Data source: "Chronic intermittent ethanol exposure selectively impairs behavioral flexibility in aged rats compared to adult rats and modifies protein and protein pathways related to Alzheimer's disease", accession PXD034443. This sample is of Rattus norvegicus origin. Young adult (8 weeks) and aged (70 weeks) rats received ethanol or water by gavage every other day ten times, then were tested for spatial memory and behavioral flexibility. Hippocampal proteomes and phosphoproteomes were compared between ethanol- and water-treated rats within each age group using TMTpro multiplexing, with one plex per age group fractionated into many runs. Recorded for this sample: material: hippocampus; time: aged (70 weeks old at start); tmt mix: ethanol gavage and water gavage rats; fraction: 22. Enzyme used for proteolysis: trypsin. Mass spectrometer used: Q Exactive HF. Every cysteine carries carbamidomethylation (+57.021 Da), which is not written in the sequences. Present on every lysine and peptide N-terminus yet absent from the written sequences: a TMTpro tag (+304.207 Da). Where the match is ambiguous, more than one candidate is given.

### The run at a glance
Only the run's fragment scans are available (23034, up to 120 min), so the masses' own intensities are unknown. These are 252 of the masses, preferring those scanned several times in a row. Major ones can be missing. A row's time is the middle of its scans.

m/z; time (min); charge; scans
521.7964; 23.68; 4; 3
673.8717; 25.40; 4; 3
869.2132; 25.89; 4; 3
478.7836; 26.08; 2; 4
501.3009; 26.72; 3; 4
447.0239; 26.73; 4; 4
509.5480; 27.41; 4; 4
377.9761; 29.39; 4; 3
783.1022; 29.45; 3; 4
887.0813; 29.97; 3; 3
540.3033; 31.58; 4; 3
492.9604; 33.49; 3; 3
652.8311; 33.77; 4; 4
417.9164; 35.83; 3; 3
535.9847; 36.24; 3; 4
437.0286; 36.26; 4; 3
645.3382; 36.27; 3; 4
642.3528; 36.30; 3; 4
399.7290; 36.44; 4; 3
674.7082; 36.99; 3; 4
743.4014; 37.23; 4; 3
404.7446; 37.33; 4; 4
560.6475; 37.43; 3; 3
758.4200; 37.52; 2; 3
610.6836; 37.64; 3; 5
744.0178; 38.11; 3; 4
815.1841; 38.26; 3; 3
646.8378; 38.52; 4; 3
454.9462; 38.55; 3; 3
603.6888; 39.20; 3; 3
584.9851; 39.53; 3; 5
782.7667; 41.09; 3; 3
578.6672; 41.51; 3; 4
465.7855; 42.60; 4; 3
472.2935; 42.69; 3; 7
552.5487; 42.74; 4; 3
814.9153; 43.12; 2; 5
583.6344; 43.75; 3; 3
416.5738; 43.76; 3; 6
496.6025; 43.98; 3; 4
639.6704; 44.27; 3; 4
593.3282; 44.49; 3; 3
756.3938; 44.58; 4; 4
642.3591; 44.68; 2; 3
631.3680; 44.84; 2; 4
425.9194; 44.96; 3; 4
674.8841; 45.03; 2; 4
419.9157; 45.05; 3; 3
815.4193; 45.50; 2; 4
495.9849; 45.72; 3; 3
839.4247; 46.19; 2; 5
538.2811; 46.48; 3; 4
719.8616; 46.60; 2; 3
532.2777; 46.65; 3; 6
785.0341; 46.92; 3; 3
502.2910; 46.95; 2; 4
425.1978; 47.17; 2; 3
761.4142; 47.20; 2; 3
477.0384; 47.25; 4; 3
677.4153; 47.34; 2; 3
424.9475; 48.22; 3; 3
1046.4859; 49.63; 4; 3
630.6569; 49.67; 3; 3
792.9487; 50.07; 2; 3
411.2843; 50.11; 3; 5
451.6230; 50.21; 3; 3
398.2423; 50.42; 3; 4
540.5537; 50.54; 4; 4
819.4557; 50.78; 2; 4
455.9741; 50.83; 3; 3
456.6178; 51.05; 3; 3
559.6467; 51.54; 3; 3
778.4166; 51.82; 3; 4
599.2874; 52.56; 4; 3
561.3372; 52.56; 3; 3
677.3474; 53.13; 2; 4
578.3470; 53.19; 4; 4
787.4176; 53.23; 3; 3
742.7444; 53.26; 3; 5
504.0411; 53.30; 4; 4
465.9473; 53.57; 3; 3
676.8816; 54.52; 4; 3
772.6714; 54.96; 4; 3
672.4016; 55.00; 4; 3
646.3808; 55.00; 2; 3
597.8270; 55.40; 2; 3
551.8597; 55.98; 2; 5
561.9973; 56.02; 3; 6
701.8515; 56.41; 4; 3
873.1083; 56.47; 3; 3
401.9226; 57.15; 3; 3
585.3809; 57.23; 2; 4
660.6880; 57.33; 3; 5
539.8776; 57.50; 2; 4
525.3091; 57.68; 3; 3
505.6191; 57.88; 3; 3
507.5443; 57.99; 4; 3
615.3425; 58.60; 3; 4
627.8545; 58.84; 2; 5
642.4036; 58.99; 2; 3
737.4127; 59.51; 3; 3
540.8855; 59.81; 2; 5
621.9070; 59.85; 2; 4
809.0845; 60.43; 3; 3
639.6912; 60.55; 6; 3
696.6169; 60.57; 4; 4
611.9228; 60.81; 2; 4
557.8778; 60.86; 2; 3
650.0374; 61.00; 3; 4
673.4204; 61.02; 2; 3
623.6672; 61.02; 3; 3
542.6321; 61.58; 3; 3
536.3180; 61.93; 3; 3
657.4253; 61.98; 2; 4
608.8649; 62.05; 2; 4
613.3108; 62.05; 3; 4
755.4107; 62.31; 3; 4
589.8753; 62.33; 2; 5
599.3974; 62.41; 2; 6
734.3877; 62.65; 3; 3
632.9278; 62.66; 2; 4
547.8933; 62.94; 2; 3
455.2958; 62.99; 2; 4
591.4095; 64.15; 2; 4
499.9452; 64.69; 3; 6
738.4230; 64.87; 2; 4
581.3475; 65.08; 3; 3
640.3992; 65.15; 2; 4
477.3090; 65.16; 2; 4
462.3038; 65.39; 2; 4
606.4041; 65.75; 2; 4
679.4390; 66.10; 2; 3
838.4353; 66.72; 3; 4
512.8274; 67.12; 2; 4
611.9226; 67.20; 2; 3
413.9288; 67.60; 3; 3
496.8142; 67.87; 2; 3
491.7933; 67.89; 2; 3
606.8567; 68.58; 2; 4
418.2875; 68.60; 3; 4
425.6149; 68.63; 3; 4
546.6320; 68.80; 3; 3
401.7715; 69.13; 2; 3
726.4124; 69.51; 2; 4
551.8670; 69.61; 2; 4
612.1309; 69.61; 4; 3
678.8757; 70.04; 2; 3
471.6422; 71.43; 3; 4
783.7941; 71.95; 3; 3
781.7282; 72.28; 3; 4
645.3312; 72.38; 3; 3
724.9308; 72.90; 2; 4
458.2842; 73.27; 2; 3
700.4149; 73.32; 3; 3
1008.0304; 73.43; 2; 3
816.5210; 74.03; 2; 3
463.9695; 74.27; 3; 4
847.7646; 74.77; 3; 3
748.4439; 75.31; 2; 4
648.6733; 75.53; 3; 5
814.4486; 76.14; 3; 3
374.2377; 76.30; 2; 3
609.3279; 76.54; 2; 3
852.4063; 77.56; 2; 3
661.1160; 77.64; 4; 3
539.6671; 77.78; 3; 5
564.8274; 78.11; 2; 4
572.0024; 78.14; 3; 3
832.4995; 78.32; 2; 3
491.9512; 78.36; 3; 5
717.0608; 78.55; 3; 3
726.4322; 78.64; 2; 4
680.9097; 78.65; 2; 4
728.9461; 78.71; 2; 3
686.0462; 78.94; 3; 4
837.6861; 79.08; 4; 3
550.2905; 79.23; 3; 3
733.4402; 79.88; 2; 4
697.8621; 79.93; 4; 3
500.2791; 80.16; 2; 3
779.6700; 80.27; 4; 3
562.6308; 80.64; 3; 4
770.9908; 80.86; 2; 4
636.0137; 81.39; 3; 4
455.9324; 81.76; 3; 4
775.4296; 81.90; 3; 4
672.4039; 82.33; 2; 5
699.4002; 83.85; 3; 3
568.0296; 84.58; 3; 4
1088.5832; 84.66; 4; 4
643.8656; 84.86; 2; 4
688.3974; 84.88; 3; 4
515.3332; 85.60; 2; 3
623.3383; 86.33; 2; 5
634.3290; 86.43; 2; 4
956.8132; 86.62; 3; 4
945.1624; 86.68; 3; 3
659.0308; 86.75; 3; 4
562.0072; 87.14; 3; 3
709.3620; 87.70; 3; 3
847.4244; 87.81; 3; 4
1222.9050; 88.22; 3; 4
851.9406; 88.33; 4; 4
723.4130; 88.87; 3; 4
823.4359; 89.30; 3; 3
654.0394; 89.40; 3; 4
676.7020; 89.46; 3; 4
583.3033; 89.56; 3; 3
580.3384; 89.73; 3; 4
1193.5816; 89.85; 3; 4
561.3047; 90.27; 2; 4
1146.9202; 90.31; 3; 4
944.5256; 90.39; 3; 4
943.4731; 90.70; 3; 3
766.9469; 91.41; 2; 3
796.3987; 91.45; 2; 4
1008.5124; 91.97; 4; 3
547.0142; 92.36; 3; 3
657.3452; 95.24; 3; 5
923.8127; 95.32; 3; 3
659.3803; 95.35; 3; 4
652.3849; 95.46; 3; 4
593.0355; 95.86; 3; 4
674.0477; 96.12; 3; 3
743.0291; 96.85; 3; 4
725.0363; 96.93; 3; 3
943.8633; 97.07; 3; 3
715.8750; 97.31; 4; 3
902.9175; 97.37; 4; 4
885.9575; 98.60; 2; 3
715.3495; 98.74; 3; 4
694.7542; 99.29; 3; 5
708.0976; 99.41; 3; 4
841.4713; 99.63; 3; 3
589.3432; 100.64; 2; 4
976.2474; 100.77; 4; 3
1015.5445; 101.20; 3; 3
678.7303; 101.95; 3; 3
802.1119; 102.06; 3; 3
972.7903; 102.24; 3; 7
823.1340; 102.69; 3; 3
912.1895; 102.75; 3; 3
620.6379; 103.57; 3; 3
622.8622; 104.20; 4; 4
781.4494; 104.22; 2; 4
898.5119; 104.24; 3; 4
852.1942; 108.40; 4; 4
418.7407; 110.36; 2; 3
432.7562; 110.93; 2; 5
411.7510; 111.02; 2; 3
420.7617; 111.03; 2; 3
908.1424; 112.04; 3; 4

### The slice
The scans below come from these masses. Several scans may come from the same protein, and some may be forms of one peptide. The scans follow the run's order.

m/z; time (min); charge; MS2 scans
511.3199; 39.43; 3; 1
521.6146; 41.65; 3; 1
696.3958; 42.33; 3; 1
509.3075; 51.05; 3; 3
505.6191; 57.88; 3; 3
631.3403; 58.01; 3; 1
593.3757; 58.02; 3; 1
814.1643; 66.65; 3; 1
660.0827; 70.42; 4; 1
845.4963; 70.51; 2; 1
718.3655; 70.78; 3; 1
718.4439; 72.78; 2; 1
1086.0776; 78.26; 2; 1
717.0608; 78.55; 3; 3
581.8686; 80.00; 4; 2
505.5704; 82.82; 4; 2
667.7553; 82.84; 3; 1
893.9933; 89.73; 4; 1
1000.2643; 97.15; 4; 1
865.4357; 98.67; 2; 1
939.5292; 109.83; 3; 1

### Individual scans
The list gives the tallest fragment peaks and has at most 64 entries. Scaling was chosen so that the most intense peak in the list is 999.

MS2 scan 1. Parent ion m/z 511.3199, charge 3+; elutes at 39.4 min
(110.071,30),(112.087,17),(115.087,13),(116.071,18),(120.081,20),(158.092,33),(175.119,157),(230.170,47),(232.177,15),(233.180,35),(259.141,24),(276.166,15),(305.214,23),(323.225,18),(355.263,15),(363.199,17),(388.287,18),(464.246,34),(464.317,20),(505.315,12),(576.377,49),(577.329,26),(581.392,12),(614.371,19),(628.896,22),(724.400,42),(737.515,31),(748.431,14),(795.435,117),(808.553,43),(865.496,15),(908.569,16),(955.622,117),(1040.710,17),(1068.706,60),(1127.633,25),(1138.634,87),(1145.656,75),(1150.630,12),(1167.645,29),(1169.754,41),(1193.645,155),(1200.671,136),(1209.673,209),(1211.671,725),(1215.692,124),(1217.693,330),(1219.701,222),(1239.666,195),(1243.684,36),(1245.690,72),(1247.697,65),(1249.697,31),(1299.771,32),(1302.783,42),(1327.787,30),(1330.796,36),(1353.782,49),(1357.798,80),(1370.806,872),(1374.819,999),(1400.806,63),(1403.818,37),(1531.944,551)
Putative peptide: KAFITSTR
Match probability: 90%
Protein: Syntaxin-6 (Stx6, Q63635)
Peak labels: 112.09 = R-NH3 immonium; 120.08 = F immonium; 158.09 = y1-NH3+; 175.12 = y1+; 259.14 = y2-NH3+; 276.17 = y2+; 305.21 = whole tag; 363.20 = y3+; 464.25 = y4+; 505.32 = precursor-H2O+++; 576.38 = b5-H2O++; 577.33 = y5+; 628.90 = b6++; 724.40 = y6+; 737.52 = b1+; 795.44 = y7+; 808.55 = b2+; 955.62 = b3+; 1040.71 = a4+; 1068.71 = b4+; 1169.75 = b5+; 1531.94 = precursor+

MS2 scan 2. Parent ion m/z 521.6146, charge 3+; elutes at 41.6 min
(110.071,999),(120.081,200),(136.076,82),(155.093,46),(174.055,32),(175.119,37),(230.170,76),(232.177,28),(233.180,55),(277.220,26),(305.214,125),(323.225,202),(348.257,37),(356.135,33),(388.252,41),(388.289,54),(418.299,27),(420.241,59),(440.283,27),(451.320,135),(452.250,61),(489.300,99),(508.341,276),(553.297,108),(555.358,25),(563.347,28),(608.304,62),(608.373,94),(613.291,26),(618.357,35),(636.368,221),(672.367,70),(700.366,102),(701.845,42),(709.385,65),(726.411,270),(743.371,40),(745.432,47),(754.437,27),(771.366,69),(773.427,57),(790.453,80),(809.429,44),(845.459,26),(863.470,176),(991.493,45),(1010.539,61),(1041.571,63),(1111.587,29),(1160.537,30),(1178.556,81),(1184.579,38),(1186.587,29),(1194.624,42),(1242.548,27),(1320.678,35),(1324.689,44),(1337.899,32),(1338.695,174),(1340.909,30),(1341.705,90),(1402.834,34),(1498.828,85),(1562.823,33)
Putative peptide: M(ox)TFHW(diox)GK
Match probability: 90%
Protein: Receptor-type tyrosine-protein phosphatase zeta (Ptprz1, Q62656)
Peak labels: 110.07 = H immonium; 120.08 = F immonium; 305.21 = whole tag; 356.14 = internal-HW(diox); 451.32 = y1+; 452.25 = b1+; 489.30 = b2-CH4SO+; 508.34 = y2+; 553.30 = b2+; 636.37 = b3-CH4SO+; 672.37 = a3+; 700.37 = b3+; 709.39 = y3-NH3+; 726.41 = y3+; 773.43 = b4-CH4SO+; 845.46 = y4-H2O+; 863.47 = y4+; 991.49 = b5-CH4SO+; 1010.54 = y5+; 1111.59 = y6+; 1562.82 = precursor+

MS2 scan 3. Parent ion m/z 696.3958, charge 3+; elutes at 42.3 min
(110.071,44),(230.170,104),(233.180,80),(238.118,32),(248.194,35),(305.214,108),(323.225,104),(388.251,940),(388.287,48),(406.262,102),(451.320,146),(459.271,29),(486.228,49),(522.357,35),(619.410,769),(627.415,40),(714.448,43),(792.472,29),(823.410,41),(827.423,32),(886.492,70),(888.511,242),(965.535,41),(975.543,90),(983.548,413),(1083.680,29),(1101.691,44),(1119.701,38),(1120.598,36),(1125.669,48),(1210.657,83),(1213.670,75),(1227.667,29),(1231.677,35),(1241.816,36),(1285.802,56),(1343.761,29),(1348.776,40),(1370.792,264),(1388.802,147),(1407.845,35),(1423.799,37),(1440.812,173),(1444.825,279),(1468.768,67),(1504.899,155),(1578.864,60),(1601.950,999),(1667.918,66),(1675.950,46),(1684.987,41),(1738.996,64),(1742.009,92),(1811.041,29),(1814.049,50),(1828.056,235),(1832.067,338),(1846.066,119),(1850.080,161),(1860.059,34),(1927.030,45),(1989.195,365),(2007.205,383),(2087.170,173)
Putative peptide: T(ph)PPKSPGDPAK
Match probability: 90%
Protein: Tubulin polymerization-promoting protein (Tppp, D3ZQL7)
Peak labels: 305.21 = whole tag; 451.32 = y1+; 486.23 = b1+; 522.36 = y2+; 619.41 = y3+; 627.42 = internal-PPK; 714.45 = internal-PPKS; 792.47 = y10-H2O++; 886.49 = internal-PKSPGD; 888.51 = y6+; 975.54 = y7+; 1101.69 = b5-H3PO4+; 1370.79 = b8-H3PO4+; 1407.85 = y8+; 1468.77 = b8+; 1504.90 = y9+; 1601.95 = y10+; 2087.17 = precursor+

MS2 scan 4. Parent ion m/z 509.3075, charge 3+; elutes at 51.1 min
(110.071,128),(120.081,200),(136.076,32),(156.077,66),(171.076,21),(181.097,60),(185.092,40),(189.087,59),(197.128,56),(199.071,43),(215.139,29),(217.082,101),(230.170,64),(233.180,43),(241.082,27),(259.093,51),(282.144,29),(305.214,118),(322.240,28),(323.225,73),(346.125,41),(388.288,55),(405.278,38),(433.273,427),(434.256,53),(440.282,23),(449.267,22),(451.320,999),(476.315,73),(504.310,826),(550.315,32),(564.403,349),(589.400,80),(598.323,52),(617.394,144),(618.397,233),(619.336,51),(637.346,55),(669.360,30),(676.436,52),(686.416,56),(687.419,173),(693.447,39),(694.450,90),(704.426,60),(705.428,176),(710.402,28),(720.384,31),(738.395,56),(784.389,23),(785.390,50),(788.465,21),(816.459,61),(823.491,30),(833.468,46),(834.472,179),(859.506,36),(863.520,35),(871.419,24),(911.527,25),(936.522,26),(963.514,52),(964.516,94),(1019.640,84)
Putative peptide: QALSEEIK
Match probability: 99%
Protein: Guanylate kinase (Guk1, A6HEY0)
Peak labels: 189.09 = internal-SE-CO; 199.07 = internal-SE-H2O; 217.08 = internal-SE; 241.08 = internal-EE-H2O; 259.09 = internal-EE; 305.21 = whole tag; 346.13 = internal-SEE; 405.28 = a1+; 433.27 = b1+; 451.32 = y1+; 476.32 = a2+; 504.31 = b2+; 564.40 = y2+; 589.40 = a3+; 617.39 = b3+; 676.44 = a4+; 686.42 = b4-H2O+; 693.45 = y3+; 704.43 = b4+; 833.47 = b5+

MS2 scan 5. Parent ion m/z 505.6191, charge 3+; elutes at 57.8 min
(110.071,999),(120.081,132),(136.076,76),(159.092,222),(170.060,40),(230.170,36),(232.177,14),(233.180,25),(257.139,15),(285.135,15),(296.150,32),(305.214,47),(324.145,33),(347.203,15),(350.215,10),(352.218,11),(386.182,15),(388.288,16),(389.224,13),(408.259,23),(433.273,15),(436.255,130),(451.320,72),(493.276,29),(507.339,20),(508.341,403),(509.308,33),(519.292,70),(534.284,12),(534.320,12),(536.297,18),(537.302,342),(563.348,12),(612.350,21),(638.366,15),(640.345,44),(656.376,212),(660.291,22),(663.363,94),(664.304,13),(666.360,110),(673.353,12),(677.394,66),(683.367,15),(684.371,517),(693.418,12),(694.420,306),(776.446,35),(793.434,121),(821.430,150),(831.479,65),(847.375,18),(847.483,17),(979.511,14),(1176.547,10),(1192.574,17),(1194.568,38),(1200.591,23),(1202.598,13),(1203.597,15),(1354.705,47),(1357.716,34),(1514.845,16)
Putative peptide: MTFHWGK
Match probability: 99%
Protein: Receptor-type tyrosine-protein phosphatase zeta (Ptprz1, Q62656)
Peak labels: 110.07 = H immonium; 120.08 = F immonium; 159.09 = W immonium; 257.14 = internal-FH-CO; 285.14 = internal-FH; 296.15 = internal-HW-CO; 305.21 = whole tag; 324.15 = internal-HW; 386.18 = internal-TFH; 408.26 = a1+; 436.26 = b1+; 451.32 = y1+; 508.34 = y2+; 509.31 = a2+; 519.29 = b2-H2O+; 537.30 = b2+; 656.38 = a3+; 666.36 = b3-H2O+; 677.39 = y3-NH3+; 684.37 = b3+; 694.42 = y3+; 793.43 = a4+; 821.43 = b4+; 831.48 = y4+; 1514.85 = precursor+

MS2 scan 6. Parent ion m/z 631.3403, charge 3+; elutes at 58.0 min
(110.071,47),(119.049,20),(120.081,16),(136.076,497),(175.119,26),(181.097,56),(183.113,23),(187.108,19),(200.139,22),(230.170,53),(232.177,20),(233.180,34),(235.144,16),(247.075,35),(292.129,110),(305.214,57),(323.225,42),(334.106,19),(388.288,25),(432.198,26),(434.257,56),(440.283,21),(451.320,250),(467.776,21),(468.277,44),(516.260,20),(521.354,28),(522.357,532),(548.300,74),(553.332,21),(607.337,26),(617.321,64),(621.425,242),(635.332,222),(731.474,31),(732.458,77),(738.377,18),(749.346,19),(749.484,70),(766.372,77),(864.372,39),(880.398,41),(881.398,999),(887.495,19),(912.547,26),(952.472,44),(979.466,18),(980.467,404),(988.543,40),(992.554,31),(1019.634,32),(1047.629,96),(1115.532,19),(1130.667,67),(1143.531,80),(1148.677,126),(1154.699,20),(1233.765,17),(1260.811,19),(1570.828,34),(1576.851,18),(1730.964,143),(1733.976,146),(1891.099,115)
Putative peptide: ENSMDVYQVAK
Match probability: 99%
Protein: Receptor-type tyrosine-protein phosphatase zeta (Ptprz1, Q62656)
Peak labels: 136.08 = Y immonium; 247.08 = internal-MD; 292.13 = internal-YQ; 305.21 = whole tag; 334.11 = internal-SMD; 434.26 = b1+; 451.32 = y1+; 522.36 = y2+; 548.30 = b2+; 607.34 = a3+; 617.32 = b3-H2O+; 621.43 = y3+; 635.33 = b3+; 731.47 = y4-H2O+; 732.46 = y4-NH3+; 738.38 = a4+; 749.35 = b4-NH3+; 749.48 = y4+; 766.37 = b4+; 864.37 = b5-NH3+; 881.40 = b5+; 912.55 = y5+; 952.47 = a6+; 980.47 = b6+; 1115.53 = a7+; 1143.53 = b7+

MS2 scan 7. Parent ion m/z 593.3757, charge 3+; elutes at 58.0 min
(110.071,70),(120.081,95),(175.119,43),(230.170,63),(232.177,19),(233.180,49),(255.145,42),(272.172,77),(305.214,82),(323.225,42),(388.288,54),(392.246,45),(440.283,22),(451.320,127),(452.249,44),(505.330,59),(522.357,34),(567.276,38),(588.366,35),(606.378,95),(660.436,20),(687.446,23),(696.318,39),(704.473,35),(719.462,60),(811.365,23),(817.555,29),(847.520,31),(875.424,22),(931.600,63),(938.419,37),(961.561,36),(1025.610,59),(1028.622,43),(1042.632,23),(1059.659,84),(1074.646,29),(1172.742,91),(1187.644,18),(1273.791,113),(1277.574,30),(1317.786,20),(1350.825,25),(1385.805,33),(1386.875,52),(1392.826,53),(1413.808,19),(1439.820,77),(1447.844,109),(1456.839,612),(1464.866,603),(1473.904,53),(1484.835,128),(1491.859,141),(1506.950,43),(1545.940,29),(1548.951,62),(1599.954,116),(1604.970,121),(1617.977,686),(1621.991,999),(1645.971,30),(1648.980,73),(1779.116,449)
Putative peptide: SLTLQNLKPR
Match probability: 99%
Protein: F-box protein 41 (Fbxo41, A0A0G2K9A9)
Peak labels: 175.12 = y1+; 255.15 = y2-NH3+; 272.17 = y2+; 305.21 = whole tag; 392.25 = b1+; 505.33 = b2+; 588.37 = b3-H2O+; 606.38 = b3+; 687.45 = y3-NH3+; 704.47 = y3+; 719.46 = b4+; 817.56 = y4+; 847.52 = b5+; 931.60 = y5+; 961.56 = b6+; 1042.63 = y6-NH3+; 1059.66 = y6+; 1074.65 = b7+; 1172.74 = y7+; 1273.79 = y8+; 1386.88 = y9+; 1506.95 = b8+

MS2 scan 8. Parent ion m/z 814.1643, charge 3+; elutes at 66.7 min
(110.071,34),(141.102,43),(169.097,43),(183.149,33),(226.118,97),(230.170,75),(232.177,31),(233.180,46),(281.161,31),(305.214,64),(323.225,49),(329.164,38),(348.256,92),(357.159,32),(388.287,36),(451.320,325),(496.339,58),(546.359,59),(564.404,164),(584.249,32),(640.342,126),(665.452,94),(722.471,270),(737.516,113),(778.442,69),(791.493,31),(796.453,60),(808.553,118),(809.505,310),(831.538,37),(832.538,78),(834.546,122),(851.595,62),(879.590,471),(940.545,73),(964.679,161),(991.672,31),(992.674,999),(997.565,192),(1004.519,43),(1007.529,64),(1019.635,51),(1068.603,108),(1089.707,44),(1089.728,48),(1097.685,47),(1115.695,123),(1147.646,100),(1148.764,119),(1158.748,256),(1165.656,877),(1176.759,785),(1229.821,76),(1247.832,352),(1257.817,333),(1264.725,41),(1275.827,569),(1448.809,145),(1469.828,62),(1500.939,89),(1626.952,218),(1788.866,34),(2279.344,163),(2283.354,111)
Putative peptide: KAALPSVPAGMSGTLK
Match probability: 99%
Protein: BTB/POZ domain-containing protein 8 (Btbd8, D4A0X3)
Peak labels: 141.10 = internal-PA-CO; 169.10 = internal-PA; 226.12 = internal-PAG; 305.21 = whole tag; 357.16 = internal-PAGM; 451.32 = y1+; 564.40 = y2+; 665.45 = y3+; 722.47 = y4+; 737.52 = b1+; 791.49 = y5-H2O+; 808.55 = b2+; 809.51 = y5+; 851.60 = a3+; 879.59 = b3+; 940.55 = y6+; 964.68 = a4+; 992.67 = b4+; 997.57 = y7+; 1068.60 = y8+; 1089.73 = b5+; 1147.65 = y9-H2O+; 1148.76 = a6+; 1158.75 = b6-H2O+; 1165.66 = y9+; 1176.76 = b6+; 1247.83 = a7+; 1257.82 = b7-H2O+; 1264.73 = y10+; 1275.83 = b7+; 1448.81 = y12+; 1500.94 = b10+

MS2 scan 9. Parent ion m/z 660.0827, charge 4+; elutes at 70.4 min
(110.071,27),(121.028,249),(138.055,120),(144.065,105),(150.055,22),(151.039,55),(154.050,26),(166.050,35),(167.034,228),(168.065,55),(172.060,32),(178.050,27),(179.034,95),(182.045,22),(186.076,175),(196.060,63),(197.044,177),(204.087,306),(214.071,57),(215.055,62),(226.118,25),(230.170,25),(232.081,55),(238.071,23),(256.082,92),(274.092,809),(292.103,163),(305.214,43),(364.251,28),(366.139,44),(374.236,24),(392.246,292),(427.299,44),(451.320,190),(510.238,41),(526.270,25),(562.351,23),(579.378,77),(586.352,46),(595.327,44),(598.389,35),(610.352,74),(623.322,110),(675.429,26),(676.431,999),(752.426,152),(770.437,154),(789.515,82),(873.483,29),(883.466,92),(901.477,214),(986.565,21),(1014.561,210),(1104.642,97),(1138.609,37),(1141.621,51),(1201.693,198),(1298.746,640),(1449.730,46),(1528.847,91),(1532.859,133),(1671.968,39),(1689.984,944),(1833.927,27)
Putative peptide: SPPPSMLPQK and O-linked sugar of composition HexNAc1Hex1NeuAc2 (+947.323 Da), position not fixed by the fragments
Match probability: 90%
Protein: Receptor-type tyrosine-protein phosphatase zeta (Ptprz1, Q62656)
Peak labels: 138.06 = ox HexNAc fragment; 144.07 = ox HexNAc fragment; 168.07 = ox HexNAc-2H2O; 186.08 = ox HexNAc-H2O; 204.09 = ox HexNAc; 226.12 = internal-PQ; 274.09 = ox NeuAc-H2O; 292.10 = ox NeuAc; 305.21 = whole tag; 364.25 = a1+; 366.14 = ox HexHexNAc; 392.25 = b1+; 451.32 = y1+; 510.24 = internal-PPPSM; 526.27 = internal-PPSML; 562.35 = y2-NH3+; 579.38 = y2+; 586.35 = b3+; 623.32 = internal-PPPSML; 676.43 = y3+; 752.43 = b5-H2O+; 770.44 = b5+; 789.52 = y4+; 873.48 = a6+; 883.47 = b6-H2O+; 901.48 = b6+; 986.57 = a7+; 1014.56 = b7+; 1104.64 = y7+; 1201.69 = y8+; 1298.75 = y9+; 1689.98 = Y0+

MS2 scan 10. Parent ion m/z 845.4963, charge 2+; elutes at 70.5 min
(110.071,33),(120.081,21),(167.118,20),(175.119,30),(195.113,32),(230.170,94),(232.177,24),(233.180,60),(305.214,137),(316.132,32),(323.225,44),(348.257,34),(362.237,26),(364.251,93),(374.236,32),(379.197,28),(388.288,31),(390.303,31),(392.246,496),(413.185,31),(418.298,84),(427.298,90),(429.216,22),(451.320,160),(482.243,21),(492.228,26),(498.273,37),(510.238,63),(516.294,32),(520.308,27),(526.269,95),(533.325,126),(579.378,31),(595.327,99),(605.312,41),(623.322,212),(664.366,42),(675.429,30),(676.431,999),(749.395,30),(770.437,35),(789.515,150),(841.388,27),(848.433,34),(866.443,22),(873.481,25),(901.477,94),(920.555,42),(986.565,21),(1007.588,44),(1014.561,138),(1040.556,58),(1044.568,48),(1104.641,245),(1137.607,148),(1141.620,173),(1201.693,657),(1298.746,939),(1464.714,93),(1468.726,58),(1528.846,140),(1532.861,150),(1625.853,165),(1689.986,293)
Putative peptide: SPPPSMLPQK
Match probability: 99%
Protein: Receptor-type tyrosine-protein phosphatase zeta (Ptprz1, Q62656)
Peak labels: 167.12 = internal-PP-CO; 195.11 = internal-PP; 305.21 = whole tag; 316.13 = internal-PSM; 364.25 = a1+; 379.20 = internal-PPPS; 392.25 = b1+; 413.19 = internal-PPSM; 429.22 = internal-PSML; 451.32 = y1+; 510.24 = internal-PPPSM; 526.27 = internal-PPSML; 579.38 = y2+; 623.32 = internal-PPPSML; 676.43 = y3+; 770.44 = b5+; 789.52 = y4+; 873.48 = a6+; 901.48 = b6+; 920.56 = y5+; 986.57 = a7+; 1007.59 = y6+; 1014.56 = b7+; 1104.64 = y7+; 1201.69 = y8+; 1298.75 = y9+; 1689.99 = precursor+

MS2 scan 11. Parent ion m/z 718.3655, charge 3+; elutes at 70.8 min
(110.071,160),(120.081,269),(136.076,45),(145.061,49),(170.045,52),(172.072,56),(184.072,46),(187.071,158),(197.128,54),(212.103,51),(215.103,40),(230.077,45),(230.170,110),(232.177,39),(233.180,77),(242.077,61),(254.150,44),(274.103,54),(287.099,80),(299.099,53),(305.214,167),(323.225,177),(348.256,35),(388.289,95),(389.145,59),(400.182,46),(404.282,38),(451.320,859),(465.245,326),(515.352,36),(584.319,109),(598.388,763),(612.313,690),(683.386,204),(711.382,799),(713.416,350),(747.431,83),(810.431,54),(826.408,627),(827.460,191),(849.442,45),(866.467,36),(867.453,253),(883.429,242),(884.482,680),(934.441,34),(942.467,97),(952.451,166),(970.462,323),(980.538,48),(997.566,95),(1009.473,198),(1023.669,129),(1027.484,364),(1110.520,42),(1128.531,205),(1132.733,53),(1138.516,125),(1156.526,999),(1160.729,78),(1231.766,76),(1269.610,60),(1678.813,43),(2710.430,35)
Putative peptide: CFVDGSGEIGNDFK
Match probability: 99%
Protein: Coxsackievirus and adenovirus receptor homolog (Cxadr, Q9R066)
Peak labels: 120.08 = F immonium; 145.06 = internal-GS; 172.07 = internal-GN; 187.07 = internal-GE; 215.10 = internal-VD; 230.08 = internal-ND; 274.10 = internal-SGE; 287.10 = internal-GND; 305.21 = whole tag; 400.18 = internal-IGND; 451.32 = y1+; 465.25 = b1+; 584.32 = a2+; 598.39 = y2+; 612.31 = b2+; 683.39 = a3+; 711.38 = b3+; 713.42 = y3+; 810.43 = y4-NH3+; 826.41 = b4+; 827.46 = y4+; 866.47 = y5-H2O+; 867.45 = y5-NH3+; 883.43 = b5+; 884.48 = y5+; 942.47 = a6+; 952.45 = b6-H2O+; 970.46 = b6+; 980.54 = y6-NH3+; 997.57 = y6+; 1009.47 = b7-H2O+; 1027.48 = b7+; 1128.53 = a8+; 1138.52 = b8-H2O+; 1156.53 = b8+; 1269.61 = b9+

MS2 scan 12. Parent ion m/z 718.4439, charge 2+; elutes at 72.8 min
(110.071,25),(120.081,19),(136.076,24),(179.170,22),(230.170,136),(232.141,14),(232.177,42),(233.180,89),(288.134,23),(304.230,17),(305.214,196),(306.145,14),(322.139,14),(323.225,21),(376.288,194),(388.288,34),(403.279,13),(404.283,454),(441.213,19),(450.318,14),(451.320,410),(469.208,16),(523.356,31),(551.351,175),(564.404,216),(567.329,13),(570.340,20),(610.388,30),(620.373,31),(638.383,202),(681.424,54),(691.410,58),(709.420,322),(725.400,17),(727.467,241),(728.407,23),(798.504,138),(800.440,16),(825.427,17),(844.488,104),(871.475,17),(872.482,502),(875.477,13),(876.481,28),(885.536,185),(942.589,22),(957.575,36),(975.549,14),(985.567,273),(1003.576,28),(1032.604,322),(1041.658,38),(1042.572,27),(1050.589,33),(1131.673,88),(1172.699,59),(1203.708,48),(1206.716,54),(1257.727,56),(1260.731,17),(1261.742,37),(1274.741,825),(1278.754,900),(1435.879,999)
Putative peptide: VFSAYIK
Match probability: 99%
Protein: Actin-related protein 2/3 complex subunit 1A (Arpc1a, Q99PD4)
Peak labels: 120.08 = F immonium; 136.08 = Y immonium; 288.13 = internal-FSA-H2O; 305.21 = whole tag; 306.15 = internal-FSA; 322.14 = internal-SAY; 376.29 = a1+; 404.28 = b1+; 451.32 = y1+; 469.21 = internal-FSAY; 523.36 = a2+; 551.35 = b2+; 564.40 = y2+; 610.39 = a3+; 620.37 = b3-H2O+; 638.38 = b3+; 681.42 = a4+; 691.41 = b4-H2O+; 709.42 = b4+; 727.47 = y3+; 798.50 = y4+; 844.49 = a5+; 872.48 = b5+; 885.54 = y5+; 957.58 = a6+; 985.57 = b6+; 1032.60 = y6+; 1435.88 = precursor+

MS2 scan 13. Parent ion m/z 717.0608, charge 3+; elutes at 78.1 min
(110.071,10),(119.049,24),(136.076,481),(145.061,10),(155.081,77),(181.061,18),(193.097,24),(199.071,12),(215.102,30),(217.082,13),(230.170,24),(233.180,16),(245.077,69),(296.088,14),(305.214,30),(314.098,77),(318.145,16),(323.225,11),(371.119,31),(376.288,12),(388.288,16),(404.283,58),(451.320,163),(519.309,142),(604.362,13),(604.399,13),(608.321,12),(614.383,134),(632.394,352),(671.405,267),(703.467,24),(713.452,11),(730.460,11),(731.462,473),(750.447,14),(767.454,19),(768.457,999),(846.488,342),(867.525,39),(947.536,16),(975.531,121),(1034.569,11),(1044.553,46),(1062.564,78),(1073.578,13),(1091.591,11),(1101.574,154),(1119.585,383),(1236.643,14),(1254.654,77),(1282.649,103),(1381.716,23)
Putative peptide: VDLVDESGYVPGYK
Match probability: 99%
Protein: Tubulin polymerization-promoting protein (Tppp, D3ZQL7)
Peak labels: 136.08 = Y immonium; 145.06 = internal-SG; 155.08 = internal-PG; 199.07 = internal-ES-H2O; 215.10 = internal-VD; 217.08 = internal-ES; 245.08 = internal-DE; 305.21 = whole tag; 318.15 = internal-PGY; 376.29 = a1+; 404.28 = b1+; 451.32 = y1+; 519.31 = b2+; 604.40 = a3+; 614.38 = y2+; 632.39 = b3+; 671.41 = y3+; 703.47 = a4+; 713.45 = b4-H2O+; 731.46 = b4+; 750.45 = y4-H2O+; 768.46 = y4+; 846.49 = b5+; 867.53 = y5+; 947.54 = a6+; 975.53 = b6+; 1034.57 = a7+; 1044.55 = b7-H2O+; 1062.56 = b7+; 1091.59 = a8+; 1101.57 = b8-H2O+; 1119.59 = b8+; 1254.65 = a9+; 1282.65 = b9+; 1381.72 = b10+

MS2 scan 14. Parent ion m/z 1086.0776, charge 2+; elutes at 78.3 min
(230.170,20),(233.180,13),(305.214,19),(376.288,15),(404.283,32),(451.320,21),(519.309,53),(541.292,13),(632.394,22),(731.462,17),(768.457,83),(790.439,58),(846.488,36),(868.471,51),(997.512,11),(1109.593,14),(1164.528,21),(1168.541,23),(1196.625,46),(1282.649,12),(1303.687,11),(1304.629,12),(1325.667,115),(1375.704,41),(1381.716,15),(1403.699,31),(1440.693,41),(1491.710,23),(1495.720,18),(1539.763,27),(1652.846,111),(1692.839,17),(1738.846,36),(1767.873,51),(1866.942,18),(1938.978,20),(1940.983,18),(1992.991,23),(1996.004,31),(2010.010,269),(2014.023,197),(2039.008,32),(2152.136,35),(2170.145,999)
Compared with scan 13, this peptide measures about 21.98 Da heavier. Recurring here: scan 13's b1+, b2+, b3+, b4+, b5+, y1+ and y4+. Shifted by that mass: that scan's b6+ to 997.51, b9+ to 1304.63, b10+ to 1403.70.
Putative peptide: VDLVDESGYVPGYK plus a sodium ion in place of a proton (+21.982 Da), site not determined
Match probability: 90%
Protein: Tubulin polymerization-promoting protein (Tppp, D3ZQL7)
Peak labels: 305.21 = whole tag; 376.29 = a1+; 404.28 = b1+; 451.32 = y1+; 519.31 = b2+; 632.39 = b3+; 731.46 = b4+; 768.46 = y4+; 846.49 = b5+; 997.51 = b6+; 1304.63 = b9+; 1325.67 = y9+; 1375.70 = a10+; 1403.70 = b10+; 1440.69 = y10+; 1539.76 = y11+; 1652.85 = y12+; 1767.87 = y13+

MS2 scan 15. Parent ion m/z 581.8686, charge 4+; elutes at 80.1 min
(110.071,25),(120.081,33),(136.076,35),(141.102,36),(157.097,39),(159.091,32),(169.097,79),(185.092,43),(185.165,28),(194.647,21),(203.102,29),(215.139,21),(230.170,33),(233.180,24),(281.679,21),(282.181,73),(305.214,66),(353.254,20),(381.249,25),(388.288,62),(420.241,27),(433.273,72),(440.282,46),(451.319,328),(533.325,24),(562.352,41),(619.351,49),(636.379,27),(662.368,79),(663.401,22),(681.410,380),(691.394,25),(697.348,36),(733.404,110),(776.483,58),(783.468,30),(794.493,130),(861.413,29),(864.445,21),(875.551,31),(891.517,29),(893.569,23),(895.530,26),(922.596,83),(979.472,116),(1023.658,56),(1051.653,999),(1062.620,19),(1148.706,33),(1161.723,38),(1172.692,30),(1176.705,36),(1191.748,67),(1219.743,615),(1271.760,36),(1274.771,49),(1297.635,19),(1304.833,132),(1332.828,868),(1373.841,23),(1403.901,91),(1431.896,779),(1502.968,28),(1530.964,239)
Putative peptide: QWKPALVVLTEK
Match probability: 99%
Protein: Beta-1-syntrophin (Sntb1, A6HRH8)
Peak labels: 141.10 = internal-PA-CO; 159.09 = W immonium; 169.10 = internal-PA; 215.14 = internal-LT; 281.68 = y2-H2O++; 282.18 = internal-PAL; 305.21 = whole tag; 381.25 = internal-PALV; 433.27 = b1+; 451.32 = y1+; 562.35 = y2-H2O+; 619.35 = b2+; 663.40 = y3-H2O+; 681.41 = y3+; 776.48 = y4-H2O+; 794.49 = y4+; 875.55 = y5-H2O+; 893.57 = y5+; 1023.66 = a3+; 1051.65 = b3+; 1148.71 = b4+; 1191.75 = a5+; 1219.74 = b5+; 1304.83 = a6+; 1332.83 = b6+; 1403.90 = a7+; 1431.90 = b7+; 1502.97 = a8+; 1530.96 = b8+

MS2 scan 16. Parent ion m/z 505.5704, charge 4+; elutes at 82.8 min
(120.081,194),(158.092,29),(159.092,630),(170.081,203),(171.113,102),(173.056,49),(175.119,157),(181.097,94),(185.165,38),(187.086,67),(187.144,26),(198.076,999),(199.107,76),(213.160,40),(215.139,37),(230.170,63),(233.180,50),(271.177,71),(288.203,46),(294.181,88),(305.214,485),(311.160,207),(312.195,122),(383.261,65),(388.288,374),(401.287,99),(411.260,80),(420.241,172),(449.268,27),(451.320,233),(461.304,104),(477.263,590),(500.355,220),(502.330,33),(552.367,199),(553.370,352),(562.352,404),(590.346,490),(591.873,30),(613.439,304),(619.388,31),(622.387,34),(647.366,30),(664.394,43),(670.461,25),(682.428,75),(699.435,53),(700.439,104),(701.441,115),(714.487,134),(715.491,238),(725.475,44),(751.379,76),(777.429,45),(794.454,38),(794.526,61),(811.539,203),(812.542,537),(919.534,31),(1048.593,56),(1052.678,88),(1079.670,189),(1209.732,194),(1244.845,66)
Putative peptide: DGIWKPTLVILR
Match probability: 99%
Protein: Actin-related protein 2/3 complex subunit 1A (Arpc1a, Q99PD4)
Peak labels: 158.09 = y1-NH3+; 159.09 = W immonium; 175.12 = y1+; 271.18 = y2-NH3+; 288.20 = y2+; 305.21 = whole tag; 401.29 = y3+; 411.26 = internal-PTLV; 420.24 = b1+; 449.27 = a2+; 477.26 = b2+; 500.36 = y4+; 562.35 = a3+; 590.35 = b3+; 613.44 = y5+; 714.49 = y6+; 811.54 = y7+

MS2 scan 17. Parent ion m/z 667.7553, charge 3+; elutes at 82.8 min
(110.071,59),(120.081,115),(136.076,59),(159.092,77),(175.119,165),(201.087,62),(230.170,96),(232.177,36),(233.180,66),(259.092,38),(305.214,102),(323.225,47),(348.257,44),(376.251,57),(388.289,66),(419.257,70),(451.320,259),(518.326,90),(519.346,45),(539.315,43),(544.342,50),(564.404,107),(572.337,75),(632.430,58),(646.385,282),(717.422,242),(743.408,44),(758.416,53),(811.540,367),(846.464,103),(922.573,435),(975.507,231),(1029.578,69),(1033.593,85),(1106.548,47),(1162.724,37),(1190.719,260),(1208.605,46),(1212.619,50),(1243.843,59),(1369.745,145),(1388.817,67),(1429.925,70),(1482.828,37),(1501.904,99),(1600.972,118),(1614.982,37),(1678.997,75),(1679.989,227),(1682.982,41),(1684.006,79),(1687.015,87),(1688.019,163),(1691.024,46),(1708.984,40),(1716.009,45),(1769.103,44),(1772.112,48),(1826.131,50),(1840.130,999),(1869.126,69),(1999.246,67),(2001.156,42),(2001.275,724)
Against scan 16, the neutral mass is about 18.01 Da lighter. Recurring here: scan 16's y1+ and y7+. Moved by the same mass: scan 16's b3+ to 572.34.
Putative peptide: D(-h2o)GIWKPTLVILR
Match probability: 85%
Protein: Actin-related protein 2/3 complex subunit 1A (Arpc1a, Q99PD4)
Peak labels: 159.09 = W immonium; 175.12 = y1+; 305.21 = whole tag; 544.34 = a3+; 572.34 = b3+; 758.42 = b4+; 811.54 = y7+; 1162.72 = a5+; 1190.72 = b5+; 1243.84 = y8+; 1388.82 = b7+; 1429.93 = y9+; 1501.90 = b8+; 1600.97 = b9+

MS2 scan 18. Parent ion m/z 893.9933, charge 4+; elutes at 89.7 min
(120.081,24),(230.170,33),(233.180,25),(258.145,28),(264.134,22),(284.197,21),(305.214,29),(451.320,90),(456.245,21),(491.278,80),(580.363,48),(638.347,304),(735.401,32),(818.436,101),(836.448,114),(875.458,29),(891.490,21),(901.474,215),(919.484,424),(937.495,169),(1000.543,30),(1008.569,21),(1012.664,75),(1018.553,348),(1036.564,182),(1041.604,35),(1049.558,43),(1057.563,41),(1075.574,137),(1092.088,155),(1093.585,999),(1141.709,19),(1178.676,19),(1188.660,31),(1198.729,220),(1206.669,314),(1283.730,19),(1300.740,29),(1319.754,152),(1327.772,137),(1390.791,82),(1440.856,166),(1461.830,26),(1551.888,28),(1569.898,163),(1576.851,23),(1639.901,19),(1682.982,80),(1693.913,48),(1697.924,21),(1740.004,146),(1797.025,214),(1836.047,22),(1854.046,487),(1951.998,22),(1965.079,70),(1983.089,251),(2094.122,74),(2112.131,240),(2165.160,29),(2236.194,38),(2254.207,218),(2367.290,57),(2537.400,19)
Putative peptide: ADFPTTVGLLAAEEGGGLELEGEKEK
Match probability: 99%
Protein: Actin-like protein 6B (Actl6b, P86173)
Peak labels: 120.08 = F immonium; 258.15 = internal-TVG; 284.20 = internal-GLL; 305.21 = whole tag; 451.32 = y1+; 456.25 = internal-PTTVG; 491.28 = b2+; 580.36 = y2+; 638.35 = b3+; 735.40 = b4+; 818.44 = b5-H2O+; 836.45 = b5+; 919.48 = b6-H2O+; 937.50 = b6+; 1008.57 = a7+; 1012.66 = y3+; 1018.55 = b7-H2O+; 1036.56 = b7+; 1075.57 = b8-H2O+; 1092.09 = y15++; 1093.59 = b8+; 1141.71 = y4+; 1178.68 = a9+; 1188.66 = b9-H2O+; 1198.73 = y5+; 1206.67 = b9+; 1319.75 = b10+; 1327.77 = y6+; 1390.79 = b11+; 1440.86 = y7+; 1461.83 = b12+; 1551.89 = y8-H2O+; 1569.90 = y8+; 1682.98 = y9+; 1740.00 = y10+; 1797.03 = y11+; 1836.05 = y12-H2O+; 1854.05 = y12+; 1965.08 = y13-H2O+; 1983.09 = y13+; 2094.12 = y14-H2O+; 2112.13 = y14+; 2165.16 = y15-H2O+; 2236.19 = y16-H2O+; 2254.21 = y16+; 2367.29 = y17+; 2537.40 = y19+

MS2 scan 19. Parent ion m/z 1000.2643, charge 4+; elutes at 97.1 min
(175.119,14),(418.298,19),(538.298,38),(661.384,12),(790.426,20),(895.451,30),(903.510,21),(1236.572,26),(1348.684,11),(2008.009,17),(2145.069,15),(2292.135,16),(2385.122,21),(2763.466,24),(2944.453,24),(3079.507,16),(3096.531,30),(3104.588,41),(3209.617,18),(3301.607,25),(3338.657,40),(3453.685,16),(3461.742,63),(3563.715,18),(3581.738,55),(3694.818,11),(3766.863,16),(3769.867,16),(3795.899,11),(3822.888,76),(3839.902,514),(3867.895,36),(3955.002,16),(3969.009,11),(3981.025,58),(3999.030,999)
Putative peptide: IQDEIPALSVSRPQTGLSFLGPEPEDLEDLYSR plus a sodium ion in place of a proton (+21.982 Da), site not determined
Match probability: 40%
Protein: 26S proteasome regulatory subunit 6B (Psmc4, Q63570), if the peptide is right
Peak labels: 175.12 = y1+; 418.30 = b1+; 538.30 = y4+; 661.38 = b3+; 790.43 = b4+; 895.45 = y7+; 903.51 = b5+; 2385.12 = y21+; 3563.72 = y32-NH3+

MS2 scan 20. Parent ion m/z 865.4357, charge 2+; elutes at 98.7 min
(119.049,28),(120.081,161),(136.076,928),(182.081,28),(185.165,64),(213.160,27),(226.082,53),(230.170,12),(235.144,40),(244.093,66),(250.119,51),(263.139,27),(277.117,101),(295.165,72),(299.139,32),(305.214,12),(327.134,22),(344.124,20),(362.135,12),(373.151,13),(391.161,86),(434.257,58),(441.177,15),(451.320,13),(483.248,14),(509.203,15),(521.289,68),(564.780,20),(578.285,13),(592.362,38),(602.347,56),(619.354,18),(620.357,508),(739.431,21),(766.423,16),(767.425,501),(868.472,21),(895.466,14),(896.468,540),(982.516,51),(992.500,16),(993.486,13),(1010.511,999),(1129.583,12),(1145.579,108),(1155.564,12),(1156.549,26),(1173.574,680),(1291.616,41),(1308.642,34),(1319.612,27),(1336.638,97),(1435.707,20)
Putative peptide: ESVFENYYVIY
Match probability: 99%
Protein: Fibroblast growth factor 12 (Fgf12, P61150) (or a close relative)
Peak labels: 120.08 = F immonium; 136.08 = Y immonium; 182.08 = y1+; 185.17 = internal-VI-CO; 213.16 = internal-VI; 226.08 = internal-EN-H2O; 235.14 = internal-YV-CO; 244.09 = internal-EN; 263.14 = internal-YV; 277.12 = internal-FE; 295.17 = y2+; 299.14 = internal-YY-CO; 305.21 = whole tag; 327.13 = internal-YY; 373.15 = internal-FEN-H2O; 391.16 = internal-FEN; 434.26 = b1+; 441.18 = internal-NYY; 521.29 = b2+; 592.36 = a3+; 602.35 = b3-H2O+; 620.36 = b3+; 739.43 = a4+; 767.43 = b4+; 868.47 = a5+; 896.47 = b5+; 982.52 = a6+; 992.50 = b6-H2O+; 993.49 = b6-NH3+; 1010.51 = b6+; 1145.58 = a7+; 1155.56 = b7-H2O+; 1156.55 = b7-NH3+; 1173.57 = b7+; 1308.64 = a8+; 1319.61 = b8-NH3+; 1336.64 = b8+; 1435.71 = b9+

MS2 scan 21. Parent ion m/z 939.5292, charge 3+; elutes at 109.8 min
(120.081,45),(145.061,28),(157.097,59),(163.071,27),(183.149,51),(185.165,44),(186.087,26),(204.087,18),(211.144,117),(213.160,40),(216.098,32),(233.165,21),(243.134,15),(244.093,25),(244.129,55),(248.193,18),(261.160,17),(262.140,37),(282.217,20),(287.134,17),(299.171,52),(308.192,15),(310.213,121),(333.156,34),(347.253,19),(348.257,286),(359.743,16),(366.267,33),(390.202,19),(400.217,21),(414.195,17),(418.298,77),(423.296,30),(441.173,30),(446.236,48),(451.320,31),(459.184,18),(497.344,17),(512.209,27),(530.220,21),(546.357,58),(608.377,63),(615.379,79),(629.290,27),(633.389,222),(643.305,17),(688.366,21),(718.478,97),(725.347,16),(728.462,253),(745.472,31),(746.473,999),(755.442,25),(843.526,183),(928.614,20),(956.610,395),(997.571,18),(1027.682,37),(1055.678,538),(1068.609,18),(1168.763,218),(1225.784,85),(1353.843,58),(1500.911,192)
Putative peptide: IQSIPLVIGQFLEAVDQNTAIVGS
Match probability: 99%
Protein: 26S proteasome regulatory subunit 6B (Psmc4, Q63570)
Peak labels: 120.08 = F immonium; 145.06 = y2-H2O+; 157.10 = internal-VG; 163.07 = y2+; 183.15 = internal-IP-CO; 185.17 = internal-LV-CO; 186.09 = internal-GQ; 211.14 = internal-IP; 213.16 = internal-LV; 216.10 = internal-QS; 233.17 = internal-FL-CO; 243.13 = internal-LE; 244.09 = internal-DQ; 244.13 = y3-H2O+; 261.16 = internal-FL; 262.14 = y3+; 287.13 = internal-NTA; 299.17 = internal-IGQ; 310.21 = internal-PLV; 333.16 = internal-GQF; 390.20 = internal-FLE; 400.22 = internal-NTAI; 418.30 = b1+; 423.30 = internal-IPLV; 459.18 = internal-DQNT; 546.36 = b2+; 608.38 = internal-PLVIGQ; 615.38 = b3-H2O+; 633.39 = b3+; 718.48 = a4+; 728.46 = b4-H2O+; 746.47 = b4+; 843.53 = b5+; 928.61 = a6+; 956.61 = b6+; 1027.68 = a7+; 1055.68 = b7+; 1168.76 = b8+; 1225.78 = b9+; 1353.84 = b10+; 1500.91 = b11+

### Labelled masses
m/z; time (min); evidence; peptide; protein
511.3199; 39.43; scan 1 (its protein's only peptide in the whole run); KAFITSTR; Stx6 (rests on one peptide)
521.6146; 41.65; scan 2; M(ox)TFHW(diox)GK; Ptprz1
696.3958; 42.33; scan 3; T(ph)PPKSPGDPAK; Tppp
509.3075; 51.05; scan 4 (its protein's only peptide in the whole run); QALSEEIK; Guk1 (rests on one peptide)
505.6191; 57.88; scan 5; MTFHWGK; Ptprz1
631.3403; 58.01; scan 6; ENSMDVYQVAK; Ptprz1
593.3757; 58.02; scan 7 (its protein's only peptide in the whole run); SLTLQNLKPR; Fbxo41 (rests on one peptide)
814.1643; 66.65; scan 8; KAALPSVPAGMSGTLK; Btbd8
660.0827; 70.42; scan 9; SPPPSMLPQK with O-linked sugar of composition HexNAc1Hex1NeuAc2 (+947.323 Da) (unlocalised); Ptprz1
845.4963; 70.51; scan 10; SPPPSMLPQK; Ptprz1
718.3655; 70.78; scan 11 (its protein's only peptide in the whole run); CFVDGSGEIGNDFK; Cxadr (rests on one peptide)
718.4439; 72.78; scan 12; VFSAYIK; Arpc1a
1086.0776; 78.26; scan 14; VDLVDESGYVPGYK and a sodium ion in place of a proton (+21.982 Da), position not fixed by the fragments; Tppp
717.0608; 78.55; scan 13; VDLVDESGYVPGYK; Tppp
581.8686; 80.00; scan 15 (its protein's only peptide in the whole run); QWKPALVVLTEK; Sntb1 (rests on one peptide)
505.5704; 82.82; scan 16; DGIWKPTLVILR; Arpc1a
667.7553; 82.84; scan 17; D(-h2o)GIWKPTLVILR; Arpc1a
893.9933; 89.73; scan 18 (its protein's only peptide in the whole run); ADFPTTVGLLAAEEGGGLELEGEKEK; Actl6b (rests on one peptide)
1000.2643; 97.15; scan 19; IQDEIPALSVSRPQTGLSFLGPEPEDLEDLYSR with a sodium ion in place of a proton (+21.982 Da) (unlocalised) (only a guess); Psmc4, if the peptide is right
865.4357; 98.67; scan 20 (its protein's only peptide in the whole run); ESVFENYYVIY; Fgf12 (or a close relative) (rests on one peptide)
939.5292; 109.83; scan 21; IQSIPLVIGQFLEAVDQNTAIVGS; Psmc4

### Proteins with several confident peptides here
- Scans 2, 5, 6, 9 and 10: 3 peptides of Receptor-type tyrosine-protein phosphatase zeta (Ptprz1, Q62656). These scans cover residues 126-132, 1506-1515 and 2247-2257 of its 2316 residues.
- Scans 3, 13 and 14: 2 peptides of Tubulin polymerization-promoting protein (Tppp, D3ZQL7). These scans cover residues 15-25 and 192-205 of its 218 residues.
- Scans 12, 16 and 17: 2 peptides of Actin-related protein 2/3 complex subunit 1A (Arpc1a, Q99PD4). These scans cover residues 83-94 and 168-174 of its 370 residues.